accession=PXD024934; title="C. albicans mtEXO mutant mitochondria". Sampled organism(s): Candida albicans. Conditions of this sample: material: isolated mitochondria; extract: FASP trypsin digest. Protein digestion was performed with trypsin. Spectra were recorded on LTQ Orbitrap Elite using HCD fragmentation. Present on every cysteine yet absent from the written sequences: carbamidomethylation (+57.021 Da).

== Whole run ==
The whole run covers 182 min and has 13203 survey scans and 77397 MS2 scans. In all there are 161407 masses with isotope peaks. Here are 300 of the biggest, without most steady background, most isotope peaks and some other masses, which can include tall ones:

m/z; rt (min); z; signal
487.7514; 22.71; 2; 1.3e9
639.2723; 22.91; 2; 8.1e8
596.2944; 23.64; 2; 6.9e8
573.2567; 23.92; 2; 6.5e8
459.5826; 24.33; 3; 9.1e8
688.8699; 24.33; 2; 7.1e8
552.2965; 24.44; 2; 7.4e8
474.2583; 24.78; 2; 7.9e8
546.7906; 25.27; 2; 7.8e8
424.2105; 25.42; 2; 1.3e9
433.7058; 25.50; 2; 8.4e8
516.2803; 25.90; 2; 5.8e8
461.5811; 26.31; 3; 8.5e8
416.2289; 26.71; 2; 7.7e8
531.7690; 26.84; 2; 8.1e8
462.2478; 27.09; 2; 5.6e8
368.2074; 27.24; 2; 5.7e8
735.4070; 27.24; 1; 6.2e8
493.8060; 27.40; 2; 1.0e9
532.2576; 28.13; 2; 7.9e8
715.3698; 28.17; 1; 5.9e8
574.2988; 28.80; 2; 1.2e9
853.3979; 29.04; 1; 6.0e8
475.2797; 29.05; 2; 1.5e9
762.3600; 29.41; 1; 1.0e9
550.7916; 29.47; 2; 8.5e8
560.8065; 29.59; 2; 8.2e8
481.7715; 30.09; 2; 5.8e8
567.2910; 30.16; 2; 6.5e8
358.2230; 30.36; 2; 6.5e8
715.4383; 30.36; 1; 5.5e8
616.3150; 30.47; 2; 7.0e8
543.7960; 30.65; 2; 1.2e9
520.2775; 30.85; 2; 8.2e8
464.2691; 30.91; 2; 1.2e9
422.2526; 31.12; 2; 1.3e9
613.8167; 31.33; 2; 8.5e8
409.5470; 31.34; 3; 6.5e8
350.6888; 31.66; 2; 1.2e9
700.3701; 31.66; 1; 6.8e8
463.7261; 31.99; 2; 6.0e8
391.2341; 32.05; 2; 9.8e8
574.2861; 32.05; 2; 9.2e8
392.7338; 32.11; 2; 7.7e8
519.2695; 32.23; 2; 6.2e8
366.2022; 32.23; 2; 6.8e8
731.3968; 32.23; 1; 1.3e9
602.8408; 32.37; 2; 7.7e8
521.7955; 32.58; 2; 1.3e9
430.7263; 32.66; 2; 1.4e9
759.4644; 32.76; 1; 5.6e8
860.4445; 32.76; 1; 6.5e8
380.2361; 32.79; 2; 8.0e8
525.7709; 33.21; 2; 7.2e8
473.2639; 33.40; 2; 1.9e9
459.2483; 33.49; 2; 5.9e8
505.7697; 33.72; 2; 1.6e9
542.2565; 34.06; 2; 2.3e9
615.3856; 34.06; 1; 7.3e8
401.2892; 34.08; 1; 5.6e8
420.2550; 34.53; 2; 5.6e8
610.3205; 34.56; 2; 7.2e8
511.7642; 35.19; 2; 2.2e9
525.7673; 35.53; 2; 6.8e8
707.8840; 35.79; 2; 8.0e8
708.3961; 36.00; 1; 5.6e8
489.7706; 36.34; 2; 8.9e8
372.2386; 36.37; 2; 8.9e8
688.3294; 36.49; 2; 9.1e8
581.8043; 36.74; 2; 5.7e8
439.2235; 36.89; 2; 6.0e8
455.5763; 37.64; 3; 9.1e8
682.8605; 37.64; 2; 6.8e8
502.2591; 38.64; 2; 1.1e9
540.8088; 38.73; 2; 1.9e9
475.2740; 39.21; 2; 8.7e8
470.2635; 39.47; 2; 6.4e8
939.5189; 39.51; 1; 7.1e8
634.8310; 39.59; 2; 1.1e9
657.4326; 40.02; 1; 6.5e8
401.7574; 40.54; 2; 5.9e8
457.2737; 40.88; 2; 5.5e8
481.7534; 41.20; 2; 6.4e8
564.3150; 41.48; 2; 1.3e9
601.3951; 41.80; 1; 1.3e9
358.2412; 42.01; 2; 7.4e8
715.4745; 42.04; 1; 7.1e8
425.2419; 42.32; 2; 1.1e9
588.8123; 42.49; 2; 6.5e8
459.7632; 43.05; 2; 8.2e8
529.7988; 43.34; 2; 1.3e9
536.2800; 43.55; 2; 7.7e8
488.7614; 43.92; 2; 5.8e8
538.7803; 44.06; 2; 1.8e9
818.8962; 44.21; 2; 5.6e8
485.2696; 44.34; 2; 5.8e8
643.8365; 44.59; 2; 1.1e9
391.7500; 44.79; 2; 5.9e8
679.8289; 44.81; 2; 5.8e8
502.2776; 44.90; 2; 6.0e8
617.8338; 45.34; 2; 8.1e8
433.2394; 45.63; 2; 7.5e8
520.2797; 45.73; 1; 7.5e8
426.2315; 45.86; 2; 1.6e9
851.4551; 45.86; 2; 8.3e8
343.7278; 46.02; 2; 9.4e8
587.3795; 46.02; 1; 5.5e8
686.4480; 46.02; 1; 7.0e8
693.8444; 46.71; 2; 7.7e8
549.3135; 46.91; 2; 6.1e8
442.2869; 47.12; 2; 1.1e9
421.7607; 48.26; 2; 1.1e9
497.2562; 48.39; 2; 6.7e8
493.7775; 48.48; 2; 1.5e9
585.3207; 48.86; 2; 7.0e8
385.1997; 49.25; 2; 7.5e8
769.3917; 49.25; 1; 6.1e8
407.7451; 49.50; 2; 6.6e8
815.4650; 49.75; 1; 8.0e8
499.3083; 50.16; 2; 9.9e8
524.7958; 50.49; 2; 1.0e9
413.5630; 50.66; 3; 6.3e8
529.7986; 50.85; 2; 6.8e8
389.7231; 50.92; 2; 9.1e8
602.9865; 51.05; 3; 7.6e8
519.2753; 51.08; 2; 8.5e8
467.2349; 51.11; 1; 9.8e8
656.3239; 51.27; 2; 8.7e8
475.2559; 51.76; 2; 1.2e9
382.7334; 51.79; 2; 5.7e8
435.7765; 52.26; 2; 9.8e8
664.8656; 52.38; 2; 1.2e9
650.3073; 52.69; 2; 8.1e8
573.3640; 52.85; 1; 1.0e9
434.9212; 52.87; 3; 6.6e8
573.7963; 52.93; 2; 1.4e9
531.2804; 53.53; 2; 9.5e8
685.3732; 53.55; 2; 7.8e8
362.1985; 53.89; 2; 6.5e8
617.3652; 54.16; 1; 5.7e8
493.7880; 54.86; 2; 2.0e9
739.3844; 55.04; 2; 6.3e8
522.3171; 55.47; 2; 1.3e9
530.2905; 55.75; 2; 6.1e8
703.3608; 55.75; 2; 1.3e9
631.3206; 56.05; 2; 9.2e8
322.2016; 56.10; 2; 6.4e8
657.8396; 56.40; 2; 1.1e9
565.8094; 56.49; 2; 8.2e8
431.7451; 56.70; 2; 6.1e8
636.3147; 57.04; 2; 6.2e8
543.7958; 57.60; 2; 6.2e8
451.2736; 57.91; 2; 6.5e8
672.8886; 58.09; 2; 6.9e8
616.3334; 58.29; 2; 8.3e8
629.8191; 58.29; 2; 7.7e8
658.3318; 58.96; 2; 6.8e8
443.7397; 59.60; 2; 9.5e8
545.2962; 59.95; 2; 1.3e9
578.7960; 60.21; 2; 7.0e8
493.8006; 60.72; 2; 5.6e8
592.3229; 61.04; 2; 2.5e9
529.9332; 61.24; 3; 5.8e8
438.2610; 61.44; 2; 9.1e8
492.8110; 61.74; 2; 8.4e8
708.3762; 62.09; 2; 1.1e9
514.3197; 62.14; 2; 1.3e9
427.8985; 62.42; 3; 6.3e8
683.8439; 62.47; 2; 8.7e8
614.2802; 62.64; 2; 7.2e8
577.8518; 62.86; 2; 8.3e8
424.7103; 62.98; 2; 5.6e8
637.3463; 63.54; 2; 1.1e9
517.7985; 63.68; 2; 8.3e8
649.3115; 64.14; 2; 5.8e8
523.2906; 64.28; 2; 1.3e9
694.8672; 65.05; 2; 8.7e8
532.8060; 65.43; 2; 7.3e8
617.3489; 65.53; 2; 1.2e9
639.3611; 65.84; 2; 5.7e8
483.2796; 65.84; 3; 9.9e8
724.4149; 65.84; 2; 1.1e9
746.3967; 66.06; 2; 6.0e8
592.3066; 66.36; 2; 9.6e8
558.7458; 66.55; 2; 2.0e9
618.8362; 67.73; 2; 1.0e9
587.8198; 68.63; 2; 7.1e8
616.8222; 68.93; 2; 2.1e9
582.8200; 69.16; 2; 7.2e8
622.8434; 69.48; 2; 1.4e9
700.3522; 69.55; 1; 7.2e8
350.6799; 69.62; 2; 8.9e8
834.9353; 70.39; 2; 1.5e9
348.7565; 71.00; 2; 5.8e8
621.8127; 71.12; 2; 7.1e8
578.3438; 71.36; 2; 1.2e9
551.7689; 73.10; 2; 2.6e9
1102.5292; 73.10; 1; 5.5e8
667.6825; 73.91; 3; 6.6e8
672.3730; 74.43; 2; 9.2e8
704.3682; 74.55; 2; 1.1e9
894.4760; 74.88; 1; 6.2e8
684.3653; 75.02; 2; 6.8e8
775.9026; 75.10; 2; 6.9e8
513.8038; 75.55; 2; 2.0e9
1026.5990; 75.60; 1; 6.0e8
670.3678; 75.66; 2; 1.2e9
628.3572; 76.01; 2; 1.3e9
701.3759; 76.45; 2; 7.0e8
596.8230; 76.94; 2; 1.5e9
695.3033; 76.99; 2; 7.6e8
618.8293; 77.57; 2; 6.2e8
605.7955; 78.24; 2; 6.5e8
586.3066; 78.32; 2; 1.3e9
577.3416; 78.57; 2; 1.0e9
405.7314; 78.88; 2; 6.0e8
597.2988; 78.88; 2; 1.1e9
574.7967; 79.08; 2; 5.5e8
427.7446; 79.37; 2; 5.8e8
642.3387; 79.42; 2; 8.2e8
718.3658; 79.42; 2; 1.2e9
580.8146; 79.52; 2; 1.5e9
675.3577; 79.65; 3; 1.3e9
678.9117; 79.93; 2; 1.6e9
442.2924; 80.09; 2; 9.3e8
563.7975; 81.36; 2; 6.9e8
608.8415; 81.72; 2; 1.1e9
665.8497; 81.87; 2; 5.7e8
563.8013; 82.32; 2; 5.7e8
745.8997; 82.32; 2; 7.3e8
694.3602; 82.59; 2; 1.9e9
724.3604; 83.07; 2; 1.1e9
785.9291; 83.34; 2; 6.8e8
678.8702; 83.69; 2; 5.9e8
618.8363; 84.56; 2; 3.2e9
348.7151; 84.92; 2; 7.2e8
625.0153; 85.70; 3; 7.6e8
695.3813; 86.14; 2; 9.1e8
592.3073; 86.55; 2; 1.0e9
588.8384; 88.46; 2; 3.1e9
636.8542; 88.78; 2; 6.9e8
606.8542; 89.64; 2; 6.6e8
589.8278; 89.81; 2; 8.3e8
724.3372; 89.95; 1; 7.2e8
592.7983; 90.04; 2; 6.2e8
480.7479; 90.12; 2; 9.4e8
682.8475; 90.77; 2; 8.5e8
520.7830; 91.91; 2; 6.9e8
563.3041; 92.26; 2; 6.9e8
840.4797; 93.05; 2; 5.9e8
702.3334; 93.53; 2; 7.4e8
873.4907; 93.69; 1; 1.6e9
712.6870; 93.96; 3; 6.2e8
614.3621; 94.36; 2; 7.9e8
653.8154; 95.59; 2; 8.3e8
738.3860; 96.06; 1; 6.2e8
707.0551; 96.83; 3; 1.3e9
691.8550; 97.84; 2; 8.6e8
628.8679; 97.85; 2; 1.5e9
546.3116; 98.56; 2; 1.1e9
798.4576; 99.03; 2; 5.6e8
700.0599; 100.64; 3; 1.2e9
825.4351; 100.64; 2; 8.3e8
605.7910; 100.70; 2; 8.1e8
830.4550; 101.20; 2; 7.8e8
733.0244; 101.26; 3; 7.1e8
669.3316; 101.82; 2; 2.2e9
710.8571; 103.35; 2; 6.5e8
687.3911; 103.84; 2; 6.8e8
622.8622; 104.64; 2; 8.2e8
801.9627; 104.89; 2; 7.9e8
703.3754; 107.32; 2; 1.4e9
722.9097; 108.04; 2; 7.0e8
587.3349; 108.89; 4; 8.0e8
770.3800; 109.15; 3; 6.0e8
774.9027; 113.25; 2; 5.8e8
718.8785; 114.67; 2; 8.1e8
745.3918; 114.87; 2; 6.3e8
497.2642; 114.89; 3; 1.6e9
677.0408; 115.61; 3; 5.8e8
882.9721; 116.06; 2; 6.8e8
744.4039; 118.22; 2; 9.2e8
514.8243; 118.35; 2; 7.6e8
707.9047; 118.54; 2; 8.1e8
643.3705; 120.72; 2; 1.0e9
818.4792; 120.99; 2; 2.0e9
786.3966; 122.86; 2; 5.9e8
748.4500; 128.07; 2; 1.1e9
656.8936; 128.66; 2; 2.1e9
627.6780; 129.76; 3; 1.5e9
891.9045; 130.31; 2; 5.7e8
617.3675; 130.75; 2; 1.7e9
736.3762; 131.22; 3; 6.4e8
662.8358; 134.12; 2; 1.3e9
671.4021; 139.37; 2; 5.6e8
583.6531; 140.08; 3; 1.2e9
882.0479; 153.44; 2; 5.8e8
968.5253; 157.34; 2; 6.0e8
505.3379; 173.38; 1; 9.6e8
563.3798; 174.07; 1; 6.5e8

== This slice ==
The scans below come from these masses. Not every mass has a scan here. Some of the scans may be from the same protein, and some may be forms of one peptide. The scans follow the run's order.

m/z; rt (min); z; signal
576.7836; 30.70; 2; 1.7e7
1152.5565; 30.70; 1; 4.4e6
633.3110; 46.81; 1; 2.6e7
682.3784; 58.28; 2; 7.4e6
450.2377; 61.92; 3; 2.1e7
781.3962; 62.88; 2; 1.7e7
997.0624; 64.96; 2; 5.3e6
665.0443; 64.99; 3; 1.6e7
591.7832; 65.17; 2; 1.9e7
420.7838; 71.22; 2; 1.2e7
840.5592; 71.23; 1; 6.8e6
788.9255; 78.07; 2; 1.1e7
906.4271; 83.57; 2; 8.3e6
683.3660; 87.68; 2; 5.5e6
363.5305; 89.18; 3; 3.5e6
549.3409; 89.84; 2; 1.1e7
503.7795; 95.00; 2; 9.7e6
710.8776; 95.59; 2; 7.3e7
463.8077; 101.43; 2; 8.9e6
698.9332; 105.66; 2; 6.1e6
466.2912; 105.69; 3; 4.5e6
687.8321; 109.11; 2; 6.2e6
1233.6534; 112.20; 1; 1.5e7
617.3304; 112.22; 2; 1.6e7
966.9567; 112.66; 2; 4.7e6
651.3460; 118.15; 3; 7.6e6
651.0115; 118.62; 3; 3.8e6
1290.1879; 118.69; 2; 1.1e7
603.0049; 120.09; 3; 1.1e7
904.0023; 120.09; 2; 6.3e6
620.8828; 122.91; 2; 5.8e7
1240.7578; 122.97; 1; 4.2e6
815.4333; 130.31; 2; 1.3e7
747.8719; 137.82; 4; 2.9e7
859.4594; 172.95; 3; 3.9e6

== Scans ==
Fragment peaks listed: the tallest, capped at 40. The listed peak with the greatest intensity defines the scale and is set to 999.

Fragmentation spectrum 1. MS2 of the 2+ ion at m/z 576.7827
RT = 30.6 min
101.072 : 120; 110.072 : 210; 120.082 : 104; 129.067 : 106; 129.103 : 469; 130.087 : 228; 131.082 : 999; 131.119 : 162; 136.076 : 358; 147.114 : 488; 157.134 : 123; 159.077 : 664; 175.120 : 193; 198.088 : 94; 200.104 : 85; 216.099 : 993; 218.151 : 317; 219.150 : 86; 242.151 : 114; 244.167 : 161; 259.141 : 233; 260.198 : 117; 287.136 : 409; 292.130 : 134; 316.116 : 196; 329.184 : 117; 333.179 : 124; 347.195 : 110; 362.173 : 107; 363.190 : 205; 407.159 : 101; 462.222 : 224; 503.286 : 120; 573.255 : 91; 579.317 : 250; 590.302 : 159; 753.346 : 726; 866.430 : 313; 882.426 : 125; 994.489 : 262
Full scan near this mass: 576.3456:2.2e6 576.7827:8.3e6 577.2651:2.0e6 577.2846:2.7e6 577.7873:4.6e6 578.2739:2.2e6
Peak assignments: 147.114 y1, 218.151 y2, 347.195 y3, 462.222 y4, 753.346 y6, 866.430 y7, 994.489 y9, 159.077 b2, 216.099 b3, 287.136 b4, 129.103 y1-H2O, 130.087 y1-NH3, 329.184 y3-H2O, 573.255 y5-NH3, 198.088 b3-H2O, 131.082 a2, 259.141 a4, 129.067 int AG, 200.104 int AGA, 242.151 int GAI, 292.130 int YQ, 316.116 int DEA, 407.159 int YQD, 101.072 imm Q, 136.076 imm Y
Rank 1: SAGAIYQDEAK (0.99)
Source protein: Ofr1p (OFR1, Q5A784)

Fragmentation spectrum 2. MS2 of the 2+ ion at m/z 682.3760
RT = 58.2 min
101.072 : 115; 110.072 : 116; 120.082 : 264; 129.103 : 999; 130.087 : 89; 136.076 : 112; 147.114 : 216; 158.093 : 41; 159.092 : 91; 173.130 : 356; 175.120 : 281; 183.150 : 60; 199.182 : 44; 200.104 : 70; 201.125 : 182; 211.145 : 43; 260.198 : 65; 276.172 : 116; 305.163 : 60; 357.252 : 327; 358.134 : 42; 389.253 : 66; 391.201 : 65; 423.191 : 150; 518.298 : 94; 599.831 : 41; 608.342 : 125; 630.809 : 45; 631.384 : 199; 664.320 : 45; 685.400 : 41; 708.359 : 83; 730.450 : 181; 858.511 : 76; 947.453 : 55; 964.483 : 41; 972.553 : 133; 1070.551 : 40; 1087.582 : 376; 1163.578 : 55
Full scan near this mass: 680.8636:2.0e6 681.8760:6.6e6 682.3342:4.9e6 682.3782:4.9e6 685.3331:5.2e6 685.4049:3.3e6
Peak assignments: 175.120 y1, 389.253 y3, 518.298 y4, 631.384 y5, 730.450 y6, 858.511 y7, 972.553 y8, 1087.582 y9, 608.342 y10(2+), 276.172 b2, 391.201 b3, 158.093 y1-NH3, 1070.551 y9-NH3, 599.831 y10-NH3(2+), 101.072 imm Q, 120.082 imm F
Rank 1: FKDNQVIETLR at M+1 (0.99)
Source protein: AP-1 complex subunit gamma (APL4, A0A1D8PSB0)

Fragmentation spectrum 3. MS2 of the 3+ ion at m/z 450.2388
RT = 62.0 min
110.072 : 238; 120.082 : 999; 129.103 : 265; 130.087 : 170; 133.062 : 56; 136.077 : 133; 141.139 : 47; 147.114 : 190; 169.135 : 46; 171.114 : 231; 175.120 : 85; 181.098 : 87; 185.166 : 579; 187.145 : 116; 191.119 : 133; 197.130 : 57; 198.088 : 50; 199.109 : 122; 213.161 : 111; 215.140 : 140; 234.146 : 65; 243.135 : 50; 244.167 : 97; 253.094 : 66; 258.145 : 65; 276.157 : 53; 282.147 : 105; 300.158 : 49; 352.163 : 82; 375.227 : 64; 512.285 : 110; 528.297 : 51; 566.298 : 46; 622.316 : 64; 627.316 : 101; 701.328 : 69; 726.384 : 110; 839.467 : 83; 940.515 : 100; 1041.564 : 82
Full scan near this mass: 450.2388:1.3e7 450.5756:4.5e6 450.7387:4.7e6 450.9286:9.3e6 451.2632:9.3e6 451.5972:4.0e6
Peak assignments: 147.114 y1, 234.146 y2, 129.103 y1-H2O, 130.087 y1-NH3, 191.119 a2, 110.072 imm H, 120.082 imm F
Rank 1: FAGSAFHLVANSK (0.60); alternatively ITNEDWEIISK at M+1 (0.05)
More than one peptide fits the precursor and some of the fragments.
Source protein: Ofr1p (OFR1, Q5A784), if the peptide is right
Likely interfering peptide: VIPTTLVDHVEK [z=3] - 213.161 b2, 276.157 y2, 375.227 y3, 512.285 y4, 839.467 y7, 940.515 y8, 1041.564 y9

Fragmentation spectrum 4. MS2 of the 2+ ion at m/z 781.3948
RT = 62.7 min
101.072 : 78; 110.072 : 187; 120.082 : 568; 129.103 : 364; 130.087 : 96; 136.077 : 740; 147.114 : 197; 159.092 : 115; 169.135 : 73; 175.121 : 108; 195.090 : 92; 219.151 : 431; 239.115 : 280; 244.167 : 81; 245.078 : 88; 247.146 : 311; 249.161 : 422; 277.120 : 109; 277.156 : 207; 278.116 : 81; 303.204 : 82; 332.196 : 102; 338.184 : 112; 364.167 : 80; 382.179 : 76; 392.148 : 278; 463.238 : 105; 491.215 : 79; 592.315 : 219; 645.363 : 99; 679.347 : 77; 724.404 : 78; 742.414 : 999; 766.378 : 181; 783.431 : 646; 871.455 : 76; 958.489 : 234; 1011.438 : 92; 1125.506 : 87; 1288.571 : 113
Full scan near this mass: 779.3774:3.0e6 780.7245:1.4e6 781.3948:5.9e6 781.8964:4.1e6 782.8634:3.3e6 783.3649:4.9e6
Peak assignments: 147.114 y1, 645.363 y6, 742.414 y7, 871.455 y8, 958.489 y9, 247.146 b2, 491.215 b4, 129.103 y1-H2O, 130.087 y1-NH3, 724.404 y7-H2O, 219.151 a2, 392.148 int FED, 101.072 imm Q, 120.082 imm F
Rank 1: VFEDLSEPPQTATK (0.99)
Source protein: D-aminoacyl-tRNA deacylase (FOB64_000462, A0A8H6F6G1)

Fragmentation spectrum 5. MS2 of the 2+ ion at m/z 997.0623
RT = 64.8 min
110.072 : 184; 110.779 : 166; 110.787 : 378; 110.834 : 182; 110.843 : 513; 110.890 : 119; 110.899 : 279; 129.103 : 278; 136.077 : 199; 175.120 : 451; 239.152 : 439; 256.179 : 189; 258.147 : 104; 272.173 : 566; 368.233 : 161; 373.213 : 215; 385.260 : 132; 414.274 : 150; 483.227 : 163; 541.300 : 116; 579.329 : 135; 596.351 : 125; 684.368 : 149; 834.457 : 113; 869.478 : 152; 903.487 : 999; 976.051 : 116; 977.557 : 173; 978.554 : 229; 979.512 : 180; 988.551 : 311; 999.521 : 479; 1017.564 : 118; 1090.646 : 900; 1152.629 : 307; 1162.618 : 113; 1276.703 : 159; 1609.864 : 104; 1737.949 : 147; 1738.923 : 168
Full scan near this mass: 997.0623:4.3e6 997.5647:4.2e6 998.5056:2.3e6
Peak assignments: 175.120 y1, 385.260 y3, 596.351 y5, 977.557 y9, 1090.646 y10, 1276.703 y12, 1737.949 y16, 869.478 y16(2+), 256.179 b2, 903.487 b8, 368.233 y3-NH3, 579.329 y5-NH3, 239.152 b2-NH3, 988.551 precursor-NH3(2+), 110.072 imm H
Rank 1: VRPQHVADIPANVPNPIR (0.90)
Source protein: Ofr1p (OFR1, Q5A784)

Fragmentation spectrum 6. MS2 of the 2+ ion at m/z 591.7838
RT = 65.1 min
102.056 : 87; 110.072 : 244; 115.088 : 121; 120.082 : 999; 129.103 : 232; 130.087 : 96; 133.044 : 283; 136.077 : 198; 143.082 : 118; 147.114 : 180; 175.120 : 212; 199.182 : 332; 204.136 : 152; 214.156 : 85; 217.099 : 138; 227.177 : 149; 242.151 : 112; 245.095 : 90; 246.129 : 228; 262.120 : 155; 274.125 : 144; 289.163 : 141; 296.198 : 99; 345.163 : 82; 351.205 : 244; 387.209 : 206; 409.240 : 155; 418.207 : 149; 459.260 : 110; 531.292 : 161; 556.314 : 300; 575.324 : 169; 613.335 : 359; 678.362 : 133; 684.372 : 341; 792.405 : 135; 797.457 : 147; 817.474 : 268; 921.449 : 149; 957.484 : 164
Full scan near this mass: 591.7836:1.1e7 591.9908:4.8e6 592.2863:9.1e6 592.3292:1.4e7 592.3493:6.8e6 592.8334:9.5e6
Peak assignments: 175.120 y1, 289.163 y2, 418.207 y3, 531.292 y4, 678.362 y5, 792.405 y6, 921.449 y7, 262.120 b2, 245.095 b2-NH3, 102.056 imm E, 120.082 imm F
Rank 1: FNENFIENR (0.99)
Source protein: Sorting nexin 1 (CAALFM_C406650WA, Q5A1F2)
Likely interfering peptide: ILCLAGPPGTGK [z=2] - 147.114 y1, 204.136 y2, 227.177 b2, 387.209 b3, 459.260 y5, 556.314 y6, 613.335 y7, 684.372 y8, 797.457 y9, 957.484 y10

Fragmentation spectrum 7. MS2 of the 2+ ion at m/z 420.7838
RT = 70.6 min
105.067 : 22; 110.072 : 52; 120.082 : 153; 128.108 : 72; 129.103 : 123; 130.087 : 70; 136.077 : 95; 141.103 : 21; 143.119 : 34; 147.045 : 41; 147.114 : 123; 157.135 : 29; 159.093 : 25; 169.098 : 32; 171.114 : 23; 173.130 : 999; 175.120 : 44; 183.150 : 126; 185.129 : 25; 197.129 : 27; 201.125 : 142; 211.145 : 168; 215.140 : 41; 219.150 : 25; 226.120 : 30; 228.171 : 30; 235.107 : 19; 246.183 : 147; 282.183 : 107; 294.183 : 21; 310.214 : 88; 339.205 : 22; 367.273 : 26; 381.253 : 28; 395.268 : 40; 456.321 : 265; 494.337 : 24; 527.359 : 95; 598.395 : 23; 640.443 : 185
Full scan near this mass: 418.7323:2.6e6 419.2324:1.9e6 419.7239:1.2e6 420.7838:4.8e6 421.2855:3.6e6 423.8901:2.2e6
Peak assignments: 147.114 y1, 246.183 y2, 456.321 y4, 527.359 y5, 640.443 y6, 201.125 b2, 129.103 y1-H2O, 130.087 y1-NH3, 228.171 y2-H2O, 173.130 a2, 141.103 int AP-CO, 157.135 int LA-CO, 169.098 int AP, 183.150 int PI-CO, 185.129 int LA, 211.145 int PI, 282.183 int LAP, 310.214 int PIV, 381.253 int APIV, 395.268 int ILAP
Rank 1: SILAPIVK (0.90)
Source protein: CBS domain-containing protein (CAALFM_C207080CA, Q59Z37)

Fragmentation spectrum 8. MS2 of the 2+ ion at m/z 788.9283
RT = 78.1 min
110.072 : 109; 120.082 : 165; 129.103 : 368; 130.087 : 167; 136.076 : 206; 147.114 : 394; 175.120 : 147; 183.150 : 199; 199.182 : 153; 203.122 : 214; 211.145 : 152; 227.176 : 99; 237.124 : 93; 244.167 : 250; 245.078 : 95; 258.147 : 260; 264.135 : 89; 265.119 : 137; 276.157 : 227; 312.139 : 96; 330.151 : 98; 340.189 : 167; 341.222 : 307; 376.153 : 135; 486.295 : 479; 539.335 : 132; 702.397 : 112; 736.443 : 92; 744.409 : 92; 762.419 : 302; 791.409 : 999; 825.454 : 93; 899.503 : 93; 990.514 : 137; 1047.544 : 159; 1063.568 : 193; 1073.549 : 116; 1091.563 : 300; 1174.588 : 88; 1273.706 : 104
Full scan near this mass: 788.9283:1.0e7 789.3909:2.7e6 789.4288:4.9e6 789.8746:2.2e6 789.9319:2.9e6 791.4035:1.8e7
Peak assignments: 147.114 y1, 276.157 y2, 486.295 y4, 762.419 b6, 990.514 b8, 1091.563 b9, 129.103 y1-H2O, 130.087 y1-NH3, 258.147 y2-H2O, 744.409 b6-H2O, 1073.549 b9-H2O, 1063.568 a9, 312.139 int TPM-H2O, 330.151 int TPM, 340.189 int PLE, 136.076 imm Y
Rank 1: RYEVLTPMTPLEK (0.90)
Source protein: CBS domain-containing protein (CAALFM_C207080CA, Q59Z37)

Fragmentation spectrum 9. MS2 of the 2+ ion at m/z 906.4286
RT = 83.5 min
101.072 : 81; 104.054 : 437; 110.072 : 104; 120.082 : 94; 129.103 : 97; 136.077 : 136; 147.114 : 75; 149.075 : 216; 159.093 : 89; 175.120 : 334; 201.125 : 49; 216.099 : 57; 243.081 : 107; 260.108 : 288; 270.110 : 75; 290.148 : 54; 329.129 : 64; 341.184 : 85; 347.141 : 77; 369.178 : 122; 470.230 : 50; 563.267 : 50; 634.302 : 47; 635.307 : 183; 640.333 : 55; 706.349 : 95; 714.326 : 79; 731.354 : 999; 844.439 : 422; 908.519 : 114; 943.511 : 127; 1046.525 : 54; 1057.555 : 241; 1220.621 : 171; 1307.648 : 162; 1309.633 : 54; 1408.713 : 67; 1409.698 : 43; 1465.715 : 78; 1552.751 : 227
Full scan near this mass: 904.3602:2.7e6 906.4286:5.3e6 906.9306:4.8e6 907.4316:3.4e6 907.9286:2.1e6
Peak assignments: 175.120 y1, 290.148 y2, 563.267 y4, 634.302 y5, 731.354 y6, 844.439 y7, 943.511 y8, 1057.555 y9, 1220.621 y10, 1307.648 y11, 1465.715 y13, 1552.751 y14, 260.108 b2, 347.141 b3, 714.326 y6-NH3, 243.081 b2-NH3, 329.129 b3-H2O, 216.099 int QS, 101.072 imm Q, 104.054 imm M, 136.077 imm Y
Rank 1: MQSGTSYNVLPACIDR (0.99)
Source protein: D-aminoacyl-tRNA deacylase (FOB64_000462, A0A8H6F6G1)

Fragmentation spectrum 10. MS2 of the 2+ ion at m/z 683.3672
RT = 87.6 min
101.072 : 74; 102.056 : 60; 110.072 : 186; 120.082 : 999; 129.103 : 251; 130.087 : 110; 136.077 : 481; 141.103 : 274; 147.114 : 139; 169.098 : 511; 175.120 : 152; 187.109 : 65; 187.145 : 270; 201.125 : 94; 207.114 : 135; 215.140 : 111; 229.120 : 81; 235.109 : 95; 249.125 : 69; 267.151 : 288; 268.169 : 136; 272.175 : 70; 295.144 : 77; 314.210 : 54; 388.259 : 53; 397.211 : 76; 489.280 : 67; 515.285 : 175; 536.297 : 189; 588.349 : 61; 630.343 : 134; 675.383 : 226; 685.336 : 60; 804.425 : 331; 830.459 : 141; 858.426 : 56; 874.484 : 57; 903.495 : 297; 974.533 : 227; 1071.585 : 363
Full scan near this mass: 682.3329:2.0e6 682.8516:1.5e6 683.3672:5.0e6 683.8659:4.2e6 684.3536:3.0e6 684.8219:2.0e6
Peak assignments: 175.120 y1, 489.280 y4, 588.349 y5, 675.383 y6, 804.425 y7, 903.495 y8, 974.533 y9, 1071.585 y10, 536.297 y10(2+), 295.144 b2, 267.151 a2, 141.103 int PA-CO, 169.098 int PA, 187.109 int SV, 201.125 int VE-CO, 229.120 int VE, 268.169 int PAV, 397.211 int PAVE, 101.072 imm Q, 102.056 imm E, 120.082 imm F
Rank 1: FFPAVESVQVSR (0.99)
Source protein: Sorting nexin 1 (CAALFM_C406650WA, Q5A1F2)

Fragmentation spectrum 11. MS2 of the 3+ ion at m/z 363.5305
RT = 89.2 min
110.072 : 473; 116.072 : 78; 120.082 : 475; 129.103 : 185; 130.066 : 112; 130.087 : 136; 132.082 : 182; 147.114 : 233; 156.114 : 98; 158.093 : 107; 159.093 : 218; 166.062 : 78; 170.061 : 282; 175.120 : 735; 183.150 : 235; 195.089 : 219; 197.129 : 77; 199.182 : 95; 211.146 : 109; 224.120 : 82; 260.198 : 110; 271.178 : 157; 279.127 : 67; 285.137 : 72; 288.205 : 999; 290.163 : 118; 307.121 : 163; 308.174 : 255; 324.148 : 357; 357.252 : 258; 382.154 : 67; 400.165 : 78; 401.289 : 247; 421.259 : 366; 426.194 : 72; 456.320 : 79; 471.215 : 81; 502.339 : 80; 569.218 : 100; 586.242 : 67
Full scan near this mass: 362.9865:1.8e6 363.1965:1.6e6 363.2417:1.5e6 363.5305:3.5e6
Peak assignments: 175.120 y1, 288.205 y2, 401.289 y3, 502.339 y4, 324.148 b2, 471.215 b3, 586.242 b4, 158.093 y1-NH3, 271.178 y2-NH3, 285.137 int HF, 400.165 int HFD, 110.072 imm H, 120.082 imm F, 159.093 imm W
Rank 1: WHFDTLIR at M+1 (0.99)
Source protein: AP-1 complex subunit gamma (APL4, A0A1D8PSB0)

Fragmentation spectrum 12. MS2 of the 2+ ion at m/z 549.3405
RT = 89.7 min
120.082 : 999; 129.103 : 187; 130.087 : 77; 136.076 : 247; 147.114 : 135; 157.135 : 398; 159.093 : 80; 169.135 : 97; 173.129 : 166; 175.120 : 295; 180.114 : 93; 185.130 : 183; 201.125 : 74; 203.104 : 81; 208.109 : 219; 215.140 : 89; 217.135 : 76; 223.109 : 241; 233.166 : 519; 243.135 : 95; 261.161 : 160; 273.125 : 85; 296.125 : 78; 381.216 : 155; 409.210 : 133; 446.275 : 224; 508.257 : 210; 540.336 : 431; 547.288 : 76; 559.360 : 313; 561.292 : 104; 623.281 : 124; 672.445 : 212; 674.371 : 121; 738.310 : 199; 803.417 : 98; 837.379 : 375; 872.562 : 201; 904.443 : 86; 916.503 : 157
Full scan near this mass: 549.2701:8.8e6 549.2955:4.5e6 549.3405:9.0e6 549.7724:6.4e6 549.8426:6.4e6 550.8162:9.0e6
Peak assignments: 175.120 y1, 446.275 y4, 559.360 y5, 672.445 y6, 872.562 y8, 208.109 b2-H2O, 296.125 b3-NH3, 409.210 b4-NH3, 540.336 precursor-H2O(2+)
Rank 1: QPSLLLGTIR (0.99)
Source protein: AP-1 complex subunit gamma (APL4, A0A1D8PSB0)
Likely interfering peptide: FLVDDFGER [z=2] - 261.161 b2, 508.257 y4, 623.281 y5, 738.310 y6, 837.379 y7

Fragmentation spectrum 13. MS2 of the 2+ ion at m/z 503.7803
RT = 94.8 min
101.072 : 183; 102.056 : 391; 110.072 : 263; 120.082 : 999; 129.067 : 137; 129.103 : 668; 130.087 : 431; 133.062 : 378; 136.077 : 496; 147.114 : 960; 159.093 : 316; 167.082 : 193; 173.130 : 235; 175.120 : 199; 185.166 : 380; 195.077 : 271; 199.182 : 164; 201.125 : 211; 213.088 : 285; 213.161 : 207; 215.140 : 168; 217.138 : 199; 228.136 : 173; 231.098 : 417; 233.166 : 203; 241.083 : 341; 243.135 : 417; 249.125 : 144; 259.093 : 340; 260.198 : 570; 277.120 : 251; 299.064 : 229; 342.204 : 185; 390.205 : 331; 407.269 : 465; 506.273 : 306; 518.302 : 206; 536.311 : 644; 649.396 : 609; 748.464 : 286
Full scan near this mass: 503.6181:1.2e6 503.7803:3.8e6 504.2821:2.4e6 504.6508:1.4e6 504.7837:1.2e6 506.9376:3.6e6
Peak assignments: 147.114 y1, 260.198 y2, 407.269 y3, 536.311 y4, 649.396 y5, 748.464 y6, 259.093 b2, 129.103 y1-H2O, 130.087 y1-NH3, 518.302 y4-H2O, 241.083 b2-H2O, 102.056 a1, 231.098 a2, 185.166 int VI-CO, 213.161 int VI, 215.140 int IE-CO, 243.135 int IE, 249.125 int EF-CO, 277.120 int EF, 342.204 int EVI, 390.205 int IEF, 120.082 imm F
Rank 1: EEVIEFLK (0.99)
Source protein: Ofr1p (OFR1, Q5A784)

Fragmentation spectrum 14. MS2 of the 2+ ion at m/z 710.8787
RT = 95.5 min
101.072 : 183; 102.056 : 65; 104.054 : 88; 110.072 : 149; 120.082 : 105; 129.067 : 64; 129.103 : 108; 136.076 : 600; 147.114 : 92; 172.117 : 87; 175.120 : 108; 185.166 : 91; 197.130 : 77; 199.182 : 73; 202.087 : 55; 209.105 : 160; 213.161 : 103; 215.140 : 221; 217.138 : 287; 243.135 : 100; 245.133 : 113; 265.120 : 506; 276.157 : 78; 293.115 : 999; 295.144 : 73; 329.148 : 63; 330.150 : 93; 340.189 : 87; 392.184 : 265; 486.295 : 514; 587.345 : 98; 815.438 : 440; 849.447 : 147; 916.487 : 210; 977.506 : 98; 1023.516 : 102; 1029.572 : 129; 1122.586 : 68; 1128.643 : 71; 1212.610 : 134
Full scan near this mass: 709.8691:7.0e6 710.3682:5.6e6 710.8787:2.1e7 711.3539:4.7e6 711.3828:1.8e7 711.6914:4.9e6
Compared with scan 8, this peptide measures about 156.10 Da lighter. The peaks in common include scan 8's y1, y2 and y4.
Peak assignments: 147.114 y1, 276.157 y2, 486.295 y4, 587.345 y5, 815.438 y7, 916.487 y8, 1029.572 y9, 1128.643 y10, 293.115 b2, 392.184 b3, 129.103 y1-H2O, 265.120 a2, 185.166 int VL-CO, 197.130 int LT-H2O, 213.161 int VL, 215.140 int LT, 243.135 int LE, 330.150 int TPM, 340.189 int PLE, 102.056 imm E, 104.054 imm M, 136.076 imm Y
Rank 1: YEVLTPMTPLEK (0.99)
Source protein: CBS domain-containing protein (CAALFM_C207080CA, Q59Z37)

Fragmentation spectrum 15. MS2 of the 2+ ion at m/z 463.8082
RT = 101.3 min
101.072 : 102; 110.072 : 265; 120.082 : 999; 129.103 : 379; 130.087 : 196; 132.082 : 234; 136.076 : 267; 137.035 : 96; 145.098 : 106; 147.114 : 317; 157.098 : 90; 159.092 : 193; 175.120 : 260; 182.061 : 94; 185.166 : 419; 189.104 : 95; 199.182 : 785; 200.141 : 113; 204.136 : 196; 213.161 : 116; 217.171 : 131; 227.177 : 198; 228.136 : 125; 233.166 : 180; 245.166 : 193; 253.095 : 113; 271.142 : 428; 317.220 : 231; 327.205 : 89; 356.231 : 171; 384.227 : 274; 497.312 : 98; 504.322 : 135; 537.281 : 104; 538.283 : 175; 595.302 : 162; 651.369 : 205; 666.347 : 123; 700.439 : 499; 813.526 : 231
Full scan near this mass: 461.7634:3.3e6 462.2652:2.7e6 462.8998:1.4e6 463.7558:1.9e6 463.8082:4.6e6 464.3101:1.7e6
Peak assignments: 147.114 y1, 204.136 y2, 317.220 y3, 700.439 y7, 813.526 y8, 227.177 b2, 497.312 b5, 129.103 y1-H2O, 130.087 y1-NH3, 199.182 a2, 271.142 int GVN, 327.205 int VNI, 384.227 int LGVN
Rank 1: ILGVNILGK (0.99)
Source protein: AP-1 complex subunit gamma (APL4, A0A1D8PSB0)

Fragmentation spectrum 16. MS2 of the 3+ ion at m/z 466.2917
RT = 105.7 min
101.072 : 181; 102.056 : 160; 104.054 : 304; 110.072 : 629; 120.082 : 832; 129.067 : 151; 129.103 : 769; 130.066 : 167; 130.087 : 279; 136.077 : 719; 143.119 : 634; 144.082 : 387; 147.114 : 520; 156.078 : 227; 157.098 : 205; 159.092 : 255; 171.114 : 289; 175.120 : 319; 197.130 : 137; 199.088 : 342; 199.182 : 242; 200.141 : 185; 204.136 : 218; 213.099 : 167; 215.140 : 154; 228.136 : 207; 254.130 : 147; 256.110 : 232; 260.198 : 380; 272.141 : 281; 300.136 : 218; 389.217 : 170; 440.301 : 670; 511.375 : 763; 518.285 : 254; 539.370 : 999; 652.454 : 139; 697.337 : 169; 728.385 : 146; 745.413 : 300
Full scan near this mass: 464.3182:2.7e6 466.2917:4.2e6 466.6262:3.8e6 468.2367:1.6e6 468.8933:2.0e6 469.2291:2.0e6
Peak assignments: 147.114 y1, 260.198 y2, 518.285 y4, 745.413 y6, 440.301 b4, 539.370 b5, 652.454 b6, 129.103 y1-H2O, 130.087 y1-NH3, 728.385 y6-NH3, 511.375 a5, 102.056 imm E
Rank 1: RLLGVINIEELK (0.99)
Source protein: CBS domain-containing protein (CAALFM_C207080CA, Q59Z37)

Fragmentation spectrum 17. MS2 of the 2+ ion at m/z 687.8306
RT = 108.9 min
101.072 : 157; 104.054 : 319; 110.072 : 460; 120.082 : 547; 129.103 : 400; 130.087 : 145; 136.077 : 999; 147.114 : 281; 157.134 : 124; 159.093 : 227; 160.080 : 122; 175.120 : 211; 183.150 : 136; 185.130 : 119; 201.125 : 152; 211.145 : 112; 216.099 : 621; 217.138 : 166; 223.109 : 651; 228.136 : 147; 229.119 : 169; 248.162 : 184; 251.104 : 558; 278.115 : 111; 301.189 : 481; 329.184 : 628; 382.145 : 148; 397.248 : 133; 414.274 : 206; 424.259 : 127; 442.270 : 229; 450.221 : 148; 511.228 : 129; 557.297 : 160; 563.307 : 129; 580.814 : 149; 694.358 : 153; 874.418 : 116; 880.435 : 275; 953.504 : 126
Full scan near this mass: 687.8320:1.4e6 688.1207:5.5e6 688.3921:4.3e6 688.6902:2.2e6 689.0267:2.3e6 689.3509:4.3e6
Peak assignments: 147.114 y1, 694.358 y6, 880.435 y7, 251.104 b2, 382.145 b3, 129.103 y1-H2O, 130.087 y1-NH3, 201.125 y2-NH3, 223.109 a2, 216.099 int QS, 101.072 imm Q, 104.054 imm M, 120.082 imm F, 136.077 imm Y, 159.093 imm W
Rank 1: SYMIWFNQSAK (0.99)
Source protein: CBS domain-containing protein (CAALFM_C207080CA, Q59Z37)

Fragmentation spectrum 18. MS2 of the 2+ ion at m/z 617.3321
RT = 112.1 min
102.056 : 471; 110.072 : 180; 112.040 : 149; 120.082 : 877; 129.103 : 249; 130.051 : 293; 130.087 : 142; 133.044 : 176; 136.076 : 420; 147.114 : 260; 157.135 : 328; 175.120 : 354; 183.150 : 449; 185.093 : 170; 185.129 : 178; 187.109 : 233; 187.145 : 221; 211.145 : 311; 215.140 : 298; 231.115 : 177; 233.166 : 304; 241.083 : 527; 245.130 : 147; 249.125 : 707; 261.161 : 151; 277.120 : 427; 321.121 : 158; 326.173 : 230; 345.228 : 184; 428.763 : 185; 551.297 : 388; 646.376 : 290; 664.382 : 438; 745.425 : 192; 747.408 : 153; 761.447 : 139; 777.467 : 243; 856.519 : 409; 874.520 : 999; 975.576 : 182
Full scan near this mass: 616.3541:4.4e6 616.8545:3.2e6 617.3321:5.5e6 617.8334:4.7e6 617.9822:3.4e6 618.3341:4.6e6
Peak assignments: 175.120 y1, 551.297 y4, 664.382 y5, 777.467 y6, 874.520 y7, 975.576 y8, 130.051 b1, 646.376 y5-H2O, 428.763 y7-H2O(2+), 241.083 b2-H2O, 102.056 a1, 183.150 int PL-CO, 211.145 int PL, 233.166 int LF-CO, 261.161 int LF, 120.082 imm F
Rank 1: [Acetyl]-SETPLLFQTR (0.99)
Source protein: CBS domain-containing protein (CAALFM_C207080CA, Q59Z37)

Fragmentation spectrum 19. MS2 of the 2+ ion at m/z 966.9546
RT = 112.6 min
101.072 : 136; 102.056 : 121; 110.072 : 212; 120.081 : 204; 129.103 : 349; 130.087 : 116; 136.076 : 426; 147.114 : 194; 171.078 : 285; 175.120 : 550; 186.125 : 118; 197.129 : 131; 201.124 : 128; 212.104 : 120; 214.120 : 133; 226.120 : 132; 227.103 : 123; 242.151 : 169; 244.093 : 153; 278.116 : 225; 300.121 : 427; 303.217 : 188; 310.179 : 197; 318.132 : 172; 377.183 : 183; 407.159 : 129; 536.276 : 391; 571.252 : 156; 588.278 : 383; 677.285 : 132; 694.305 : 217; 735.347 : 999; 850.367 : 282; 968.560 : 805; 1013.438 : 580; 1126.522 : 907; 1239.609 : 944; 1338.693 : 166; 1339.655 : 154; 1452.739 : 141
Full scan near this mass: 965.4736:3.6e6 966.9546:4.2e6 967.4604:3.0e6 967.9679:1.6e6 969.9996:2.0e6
Peak assignments: 175.120 y1, 377.183 y3, 588.278 y5, 735.347 y6, 850.367 y7, 1013.438 y8, 1126.522 y9, 1239.609 y10, 1338.693 y11, 318.132 b3, 694.305 b6, 571.252 y5-NH3, 171.078 b2-H2O, 300.121 b3-H2O, 677.285 b6-NH3, 186.125 int NV-CO, 212.104 int PN, 214.120 int NV, 278.116 int YN, 407.159 int EYN, 102.056 imm E, 120.081 imm F, 136.076 imm Y
Rank 1: STEYNVIIYDFPNSDR (0.99)
Source protein: Ofr1p (OFR1, Q5A784)

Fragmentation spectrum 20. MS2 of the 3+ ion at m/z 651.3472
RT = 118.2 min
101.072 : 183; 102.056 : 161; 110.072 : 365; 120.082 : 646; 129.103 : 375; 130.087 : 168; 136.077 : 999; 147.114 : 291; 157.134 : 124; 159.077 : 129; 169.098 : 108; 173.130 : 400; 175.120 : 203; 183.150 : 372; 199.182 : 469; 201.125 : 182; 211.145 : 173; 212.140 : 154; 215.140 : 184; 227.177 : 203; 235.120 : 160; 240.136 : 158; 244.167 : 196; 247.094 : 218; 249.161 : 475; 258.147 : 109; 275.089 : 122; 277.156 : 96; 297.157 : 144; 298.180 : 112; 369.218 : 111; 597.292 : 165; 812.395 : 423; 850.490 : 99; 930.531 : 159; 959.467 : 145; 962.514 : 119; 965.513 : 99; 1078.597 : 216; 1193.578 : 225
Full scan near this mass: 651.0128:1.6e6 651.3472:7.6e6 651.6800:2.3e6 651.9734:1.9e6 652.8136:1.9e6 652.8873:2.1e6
Peak assignments: 175.120 y1, 812.395 y7, 959.467 y8, 1193.578 y10, 597.292 y10(2+), 277.156 b2, 249.161 a2, 298.180 int PLS, 369.218 int PLSA, 102.056 imm E, 110.072 imm H, 120.082 imm F, 136.077 imm Y
Rank 1: YLPLSALPHFPNPEEAR at M+1 (0.85)
Source protein: Uncharacterized protein (CAALFM_C303770CA, Q59SS9)

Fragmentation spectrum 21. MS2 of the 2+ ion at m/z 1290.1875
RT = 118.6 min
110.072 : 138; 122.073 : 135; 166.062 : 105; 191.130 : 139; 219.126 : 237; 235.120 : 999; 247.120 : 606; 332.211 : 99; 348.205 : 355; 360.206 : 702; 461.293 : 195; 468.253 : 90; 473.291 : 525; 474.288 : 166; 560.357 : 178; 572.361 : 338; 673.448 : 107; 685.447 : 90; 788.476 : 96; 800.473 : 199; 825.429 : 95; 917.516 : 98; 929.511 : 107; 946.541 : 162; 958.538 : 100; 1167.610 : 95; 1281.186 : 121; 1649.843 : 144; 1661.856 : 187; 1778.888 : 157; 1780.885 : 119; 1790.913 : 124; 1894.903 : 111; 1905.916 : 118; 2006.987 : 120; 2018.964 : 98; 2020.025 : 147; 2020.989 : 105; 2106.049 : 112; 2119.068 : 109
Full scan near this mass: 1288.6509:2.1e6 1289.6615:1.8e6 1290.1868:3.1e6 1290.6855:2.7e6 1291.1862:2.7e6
Peak assignments: 958.538 y9, 468.253 b5-NH3
Rank 1: DLAGKIESFSQKEADDQALIAISK at M+2 (0.55); alternatively M[Oxidation]GSGHNGKVAIVPSPTKGSANVLQGR at M+1 (0.15)
More than one peptide fits the precursor and some of the fragments.
Source protein: Uncharacterized protein (CAALFM_C303770CA, Q59SS9), if the peptide is right

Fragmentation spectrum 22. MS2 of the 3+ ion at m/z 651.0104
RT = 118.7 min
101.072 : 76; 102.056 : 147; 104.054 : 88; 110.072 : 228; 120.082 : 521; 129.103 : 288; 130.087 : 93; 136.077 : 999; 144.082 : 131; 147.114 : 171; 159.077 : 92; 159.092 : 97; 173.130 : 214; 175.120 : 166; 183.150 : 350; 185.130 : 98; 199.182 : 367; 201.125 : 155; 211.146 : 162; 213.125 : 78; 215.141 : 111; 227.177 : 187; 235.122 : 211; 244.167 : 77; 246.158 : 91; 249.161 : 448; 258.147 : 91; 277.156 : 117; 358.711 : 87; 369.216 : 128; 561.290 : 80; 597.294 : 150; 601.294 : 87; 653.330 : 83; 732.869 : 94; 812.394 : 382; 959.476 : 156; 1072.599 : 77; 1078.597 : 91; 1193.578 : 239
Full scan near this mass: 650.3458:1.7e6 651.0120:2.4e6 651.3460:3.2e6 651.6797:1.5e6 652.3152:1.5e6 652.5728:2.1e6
Peak assignments: 175.120 y1, 246.158 y2, 601.294 y5, 812.394 y7, 1193.578 y10, 597.294 y10(2+), 732.869 y13(2+), 277.156 b2, 249.161 a2, 159.077 int SA, 173.130 int LS-CO, 183.150 int LP-CO, 185.130 int AL, 201.125 int LS, 211.146 int LP, 235.122 int PH, 369.216 int PLSA, 102.056 imm E, 110.072 imm H, 120.082 imm F, 136.077 imm Y
Rank 1: YLPLSALPHFPNPEEAR (0.99)
Source protein: Uncharacterized protein (CAALFM_C303770CA, Q59SS9)

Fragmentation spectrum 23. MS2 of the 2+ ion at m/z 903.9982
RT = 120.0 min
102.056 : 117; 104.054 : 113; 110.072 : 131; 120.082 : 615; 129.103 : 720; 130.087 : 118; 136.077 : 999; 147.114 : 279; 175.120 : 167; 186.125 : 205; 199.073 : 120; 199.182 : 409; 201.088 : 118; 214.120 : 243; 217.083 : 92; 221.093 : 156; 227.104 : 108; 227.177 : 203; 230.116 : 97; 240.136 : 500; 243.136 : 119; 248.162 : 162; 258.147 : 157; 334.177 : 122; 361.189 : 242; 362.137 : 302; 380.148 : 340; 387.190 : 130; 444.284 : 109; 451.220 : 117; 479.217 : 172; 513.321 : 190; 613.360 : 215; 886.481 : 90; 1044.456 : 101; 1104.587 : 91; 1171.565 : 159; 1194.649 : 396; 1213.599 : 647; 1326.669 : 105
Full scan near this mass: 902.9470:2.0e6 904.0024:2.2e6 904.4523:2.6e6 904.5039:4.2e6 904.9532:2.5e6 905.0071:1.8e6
Peak assignments: 147.114 y1, 248.162 y2, 1194.649 y10, 227.177 b2, 613.360 b5, 129.103 y1-H2O, 130.087 y1-NH3, 199.182 a2, 387.190 int EKE, 102.056 imm E, 120.082 imm F
Rank 1: LIEKEPELAEFFITK (0.90)
Source protein: AP-1 complex subunit gamma (APL4, A0A1D8PSB0)

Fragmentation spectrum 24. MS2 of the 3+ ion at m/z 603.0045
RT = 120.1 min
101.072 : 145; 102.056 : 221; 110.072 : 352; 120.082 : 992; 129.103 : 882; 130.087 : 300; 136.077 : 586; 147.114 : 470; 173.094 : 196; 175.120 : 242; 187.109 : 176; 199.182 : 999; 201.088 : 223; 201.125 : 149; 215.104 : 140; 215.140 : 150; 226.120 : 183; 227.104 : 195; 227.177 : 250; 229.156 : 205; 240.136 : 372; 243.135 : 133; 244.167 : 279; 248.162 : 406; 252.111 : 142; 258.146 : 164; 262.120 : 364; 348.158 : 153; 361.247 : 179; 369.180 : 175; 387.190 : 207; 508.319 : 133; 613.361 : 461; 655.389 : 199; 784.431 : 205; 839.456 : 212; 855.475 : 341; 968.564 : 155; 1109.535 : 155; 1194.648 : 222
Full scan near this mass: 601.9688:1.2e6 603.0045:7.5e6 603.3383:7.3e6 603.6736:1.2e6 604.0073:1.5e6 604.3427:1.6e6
The same neutral mass as scan 23, in a different charge state and at about the same time. Shared peaks include scan 23's b2, b5, y1, y2 and y10.
Peak assignments: 147.114 y1, 248.162 y2, 361.247 y3, 508.319 y4, 655.389 y5, 784.431 y6, 855.475 y7, 1194.648 y10, 227.177 b2, 613.361 b5, 839.456 b7, 129.103 y1-H2O, 130.087 y1-NH3, 199.182 a2, 173.094 int AE-CO, 201.088 int AE, 215.140 int IT, 227.104 int EP, 240.136 int EK-H2O, 243.135 int IE, 258.146 int EK, 348.158 int AEF, 369.180 int EKE-H2O, 387.190 int EKE, 102.056 imm E, 120.082 imm F
Rank 1: LIEKEPELAEFFITK (0.99)
Source protein: AP-1 complex subunit gamma (APL4, A0A1D8PSB0)

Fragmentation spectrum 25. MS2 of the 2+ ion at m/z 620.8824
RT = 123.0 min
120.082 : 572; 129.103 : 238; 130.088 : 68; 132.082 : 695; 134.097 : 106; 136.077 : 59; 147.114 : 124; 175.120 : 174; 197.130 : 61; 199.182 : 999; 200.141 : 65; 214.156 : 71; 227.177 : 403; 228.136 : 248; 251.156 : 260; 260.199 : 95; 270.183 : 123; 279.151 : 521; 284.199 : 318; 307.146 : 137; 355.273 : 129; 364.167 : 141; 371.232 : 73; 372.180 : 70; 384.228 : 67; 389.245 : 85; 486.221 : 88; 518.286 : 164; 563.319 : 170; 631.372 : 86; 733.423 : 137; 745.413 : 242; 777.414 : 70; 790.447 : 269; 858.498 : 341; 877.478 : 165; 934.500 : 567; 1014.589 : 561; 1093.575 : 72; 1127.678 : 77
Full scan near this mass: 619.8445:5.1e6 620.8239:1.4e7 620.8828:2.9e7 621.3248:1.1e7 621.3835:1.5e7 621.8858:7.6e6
Relative to scan 16, the neutral mass is about 156.10 Da lighter. Shared peaks include scan 16's y1, y2, y4 and y6. Shifted by that mass: that scan's b4 to 284.199 (b3 here).
Peak assignments: 147.114 y1, 260.199 y2, 389.245 y3, 518.286 y4, 631.372 y5, 745.413 y6, 858.498 y7, 1014.589 y9, 1127.678 y10, 227.177 b2, 284.199 b3, 129.103 y1-H2O, 130.088 y1-NH3, 371.232 y3-H2O, 199.182 a2, 200.141 int IN-CO, 228.136 int IN, 270.183 int LGV, 372.180 int IEE, 384.228 int GVIN, 486.221 int NIEE
Rank 1: LLGVINIEELK (0.99)
Source protein: CBS domain-containing protein (CAALFM_C207080CA, Q59Z37)

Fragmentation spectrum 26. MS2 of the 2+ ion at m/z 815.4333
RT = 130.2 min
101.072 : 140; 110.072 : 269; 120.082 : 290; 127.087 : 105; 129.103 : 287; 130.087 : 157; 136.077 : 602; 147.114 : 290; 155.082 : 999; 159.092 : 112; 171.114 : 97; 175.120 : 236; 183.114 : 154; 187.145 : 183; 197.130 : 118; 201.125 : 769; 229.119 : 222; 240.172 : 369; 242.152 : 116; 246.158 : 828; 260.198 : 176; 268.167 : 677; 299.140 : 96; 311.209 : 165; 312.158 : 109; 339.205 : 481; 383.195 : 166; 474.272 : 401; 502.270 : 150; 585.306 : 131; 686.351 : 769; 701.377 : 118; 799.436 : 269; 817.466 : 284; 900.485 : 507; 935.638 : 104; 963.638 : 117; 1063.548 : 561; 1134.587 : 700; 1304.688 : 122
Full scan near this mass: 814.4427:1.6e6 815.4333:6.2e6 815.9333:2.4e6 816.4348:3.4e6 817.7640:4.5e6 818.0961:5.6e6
Peak assignments: 175.120 y1, 246.158 y2, 474.272 y4, 686.351 y6, 799.436 y7, 900.485 y8, 1063.548 y9, 1134.587 y10, 1304.688 y12, 701.377 y13(2+), 229.119 b2, 383.195 b4, 201.125 a2, 127.087 int PG-CO, 155.082 int PG, 171.114 int GI, 242.152 int GIA, 268.167 int IPG, 339.205 int PGIA, 502.270 int PGIAY, 136.077 imm Y
Rank 1: DIPGIAYTIPDLDAR (0.99)
Source protein: Flavin adenine dinucleotide transporter (FLC2, A0A1D8PTE4)

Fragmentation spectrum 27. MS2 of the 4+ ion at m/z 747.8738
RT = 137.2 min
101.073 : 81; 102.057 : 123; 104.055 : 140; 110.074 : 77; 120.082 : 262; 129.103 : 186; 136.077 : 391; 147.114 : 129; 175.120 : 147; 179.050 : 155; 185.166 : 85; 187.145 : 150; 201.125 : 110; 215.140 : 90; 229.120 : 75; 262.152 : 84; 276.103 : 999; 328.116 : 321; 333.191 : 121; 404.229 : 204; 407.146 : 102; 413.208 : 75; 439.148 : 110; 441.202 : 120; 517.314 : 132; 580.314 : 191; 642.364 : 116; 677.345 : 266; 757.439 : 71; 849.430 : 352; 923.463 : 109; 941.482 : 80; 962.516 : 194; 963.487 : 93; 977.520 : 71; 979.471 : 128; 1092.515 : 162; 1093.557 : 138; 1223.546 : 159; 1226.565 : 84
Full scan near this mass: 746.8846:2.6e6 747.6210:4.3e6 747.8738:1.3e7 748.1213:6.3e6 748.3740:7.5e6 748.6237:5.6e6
Peak assignments: no assignments
Rank 1: unidentified

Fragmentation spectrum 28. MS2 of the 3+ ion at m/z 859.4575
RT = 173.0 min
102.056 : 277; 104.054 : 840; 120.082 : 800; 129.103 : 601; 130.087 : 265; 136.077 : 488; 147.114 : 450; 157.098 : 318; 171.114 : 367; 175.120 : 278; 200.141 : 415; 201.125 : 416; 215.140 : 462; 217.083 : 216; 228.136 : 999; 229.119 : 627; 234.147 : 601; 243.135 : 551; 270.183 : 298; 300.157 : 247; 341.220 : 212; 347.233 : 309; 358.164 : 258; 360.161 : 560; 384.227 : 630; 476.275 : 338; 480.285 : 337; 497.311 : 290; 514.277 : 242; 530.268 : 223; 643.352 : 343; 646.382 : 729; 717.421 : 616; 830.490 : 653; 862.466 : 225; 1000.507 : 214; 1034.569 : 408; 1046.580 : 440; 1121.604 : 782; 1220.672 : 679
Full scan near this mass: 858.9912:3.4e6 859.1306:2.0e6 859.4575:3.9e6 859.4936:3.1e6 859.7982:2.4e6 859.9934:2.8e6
Peak assignments: 147.114 y1, 234.147 y2, 347.233 y3, 476.275 y4, 646.382 y6, 717.421 y7, 1046.580 y10, 229.119 b2, 360.161 b3, 530.268 b5, 643.352 b6, 1000.507 b9, 129.103 y1-H2O, 130.087 y1-NH3, 201.125 a2, 171.114 int IG, 215.140 int LT, 217.083 int SE, 243.135 int EI, 300.157 int GLE, 358.164 int LDE, 102.056 imm E, 104.054 imm M
Rank 1: LDMIGILDEIALTMSELAGLEISK at M+1 (0.90)
Source protein: Sorting nexin 1 (CAALFM_C406650WA, Q5A1F2)

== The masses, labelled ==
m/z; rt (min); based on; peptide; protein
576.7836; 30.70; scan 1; SAGAIYQDEAK; OFR1
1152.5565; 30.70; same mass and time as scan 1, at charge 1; SAGAIYQDEAK; OFR1
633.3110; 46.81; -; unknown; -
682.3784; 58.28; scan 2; FKDNQVIETLR at M+1; APL4
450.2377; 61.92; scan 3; FAGSAFHLVANSK (uncertain); OFR1, if the peptide is right
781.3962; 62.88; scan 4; VFEDLSEPPQTATK; D-aminoacyl-tRNA deacylase (A0A8H6F6G1)
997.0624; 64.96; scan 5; VRPQHVADIPANVPNPIR; OFR1
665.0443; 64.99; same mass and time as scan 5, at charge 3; VRPQHVADIPANVPNPIR; OFR1
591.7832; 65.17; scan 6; FNENFIENR; Sorting nexin 1 (Q5A1F2)
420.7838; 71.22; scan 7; SILAPIVK; CBS domain-containing protein (Q59Z37)
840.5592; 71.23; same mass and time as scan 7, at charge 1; SILAPIVK; CBS domain-containing protein (Q59Z37)
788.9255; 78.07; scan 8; RYEVLTPMTPLEK; CBS domain-containing protein (Q59Z37)
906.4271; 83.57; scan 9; MQSGTSYNVLPACIDR; D-aminoacyl-tRNA deacylase (A0A8H6F6G1)
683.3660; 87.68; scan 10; FFPAVESVQVSR; Sorting nexin 1 (Q5A1F2)
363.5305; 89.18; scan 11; WHFDTLIR at M+1; APL4
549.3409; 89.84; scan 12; QPSLLLGTIR; APL4
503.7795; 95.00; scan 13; EEVIEFLK; OFR1
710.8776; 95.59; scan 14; YEVLTPMTPLEK; CBS domain-containing protein (Q59Z37)
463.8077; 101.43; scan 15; ILGVNILGK; APL4
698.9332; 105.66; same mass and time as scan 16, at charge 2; RLLGVINIEELK; CBS domain-containing protein (Q59Z37)
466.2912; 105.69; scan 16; RLLGVINIEELK; CBS domain-containing protein (Q59Z37)
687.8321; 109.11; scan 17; SYMIWFNQSAK; CBS domain-containing protein (Q59Z37)
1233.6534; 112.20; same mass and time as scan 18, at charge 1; [Acetyl]-SETPLLFQTR; CBS domain-containing protein (Q59Z37)
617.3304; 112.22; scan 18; [Acetyl]-SETPLLFQTR; CBS domain-containing protein (Q59Z37)
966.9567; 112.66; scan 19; STEYNVIIYDFPNSDR; OFR1
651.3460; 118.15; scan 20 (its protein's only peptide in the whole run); YLPLSALPHFPNPEEAR at M+1; Uncharacterized protein (Q59SS9) (rests on one peptide)
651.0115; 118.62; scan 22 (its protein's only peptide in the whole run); YLPLSALPHFPNPEEAR; Uncharacterized protein (Q59SS9) (rests on one peptide)
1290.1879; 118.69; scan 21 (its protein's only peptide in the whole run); DLAGKIESFSQKEADDQALIAISK at M+2 (uncertain); Uncharacterized protein (Q59SS9), if the peptide is right (rests on one peptide)
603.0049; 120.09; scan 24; LIEKEPELAEFFITK; APL4
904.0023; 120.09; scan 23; LIEKEPELAEFFITK; APL4
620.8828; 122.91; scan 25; LLGVINIEELK; CBS domain-containing protein (Q59Z37)
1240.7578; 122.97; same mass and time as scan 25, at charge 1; LLGVINIEELK; CBS domain-containing protein (Q59Z37)
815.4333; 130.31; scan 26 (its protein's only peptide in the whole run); DIPGIAYTIPDLDAR; FLC2 (rests on one peptide)
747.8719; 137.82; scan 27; unknown; -
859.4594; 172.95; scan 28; LDMIGILDEIALTMSELAGLEISK at M+1; Sorting nexin 1 (Q5A1F2)

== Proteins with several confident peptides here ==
- Scans 1, 5, 13 and 19: 4 peptides of Ofr1p (OFR1, Q5A784). These scans cover residues 26-41, 44-72 and 88-95 of its 135 residues. Scan 3 may belong here too.
- Scans 2, 11, 12, 15, 23 and 24: 5 peptides of AP-1 complex subunit gamma (APL4, A0A1D8PSB0). These scans cover residues 163-177, 186-195, 309-317, 420-427 and 547-557 of its 828 residues.
- Scans 4 and 9: 2 peptides of D-aminoacyl-tRNA deacylase (FOB64_000462, A0A8H6F6G1). These scans cover residues 386-401 and 490-503 of its 599 residues.
- Scans 6, 10 and 28: 3 peptides of Sorting nexin 1 (CAALFM_C406650WA, Q5A1F2). These scans cover residues 305-316, 350-358 and 486-509 of its 672 residues.
- Scans 7, 8, 14, 16, 17, 18 and 25: 7 peptides of CBS domain-containing protein (CAALFM_C207080CA, Q59Z37). These scans cover residues 2-11, 59-70, 79-97 and 126-138 of its 179 residues.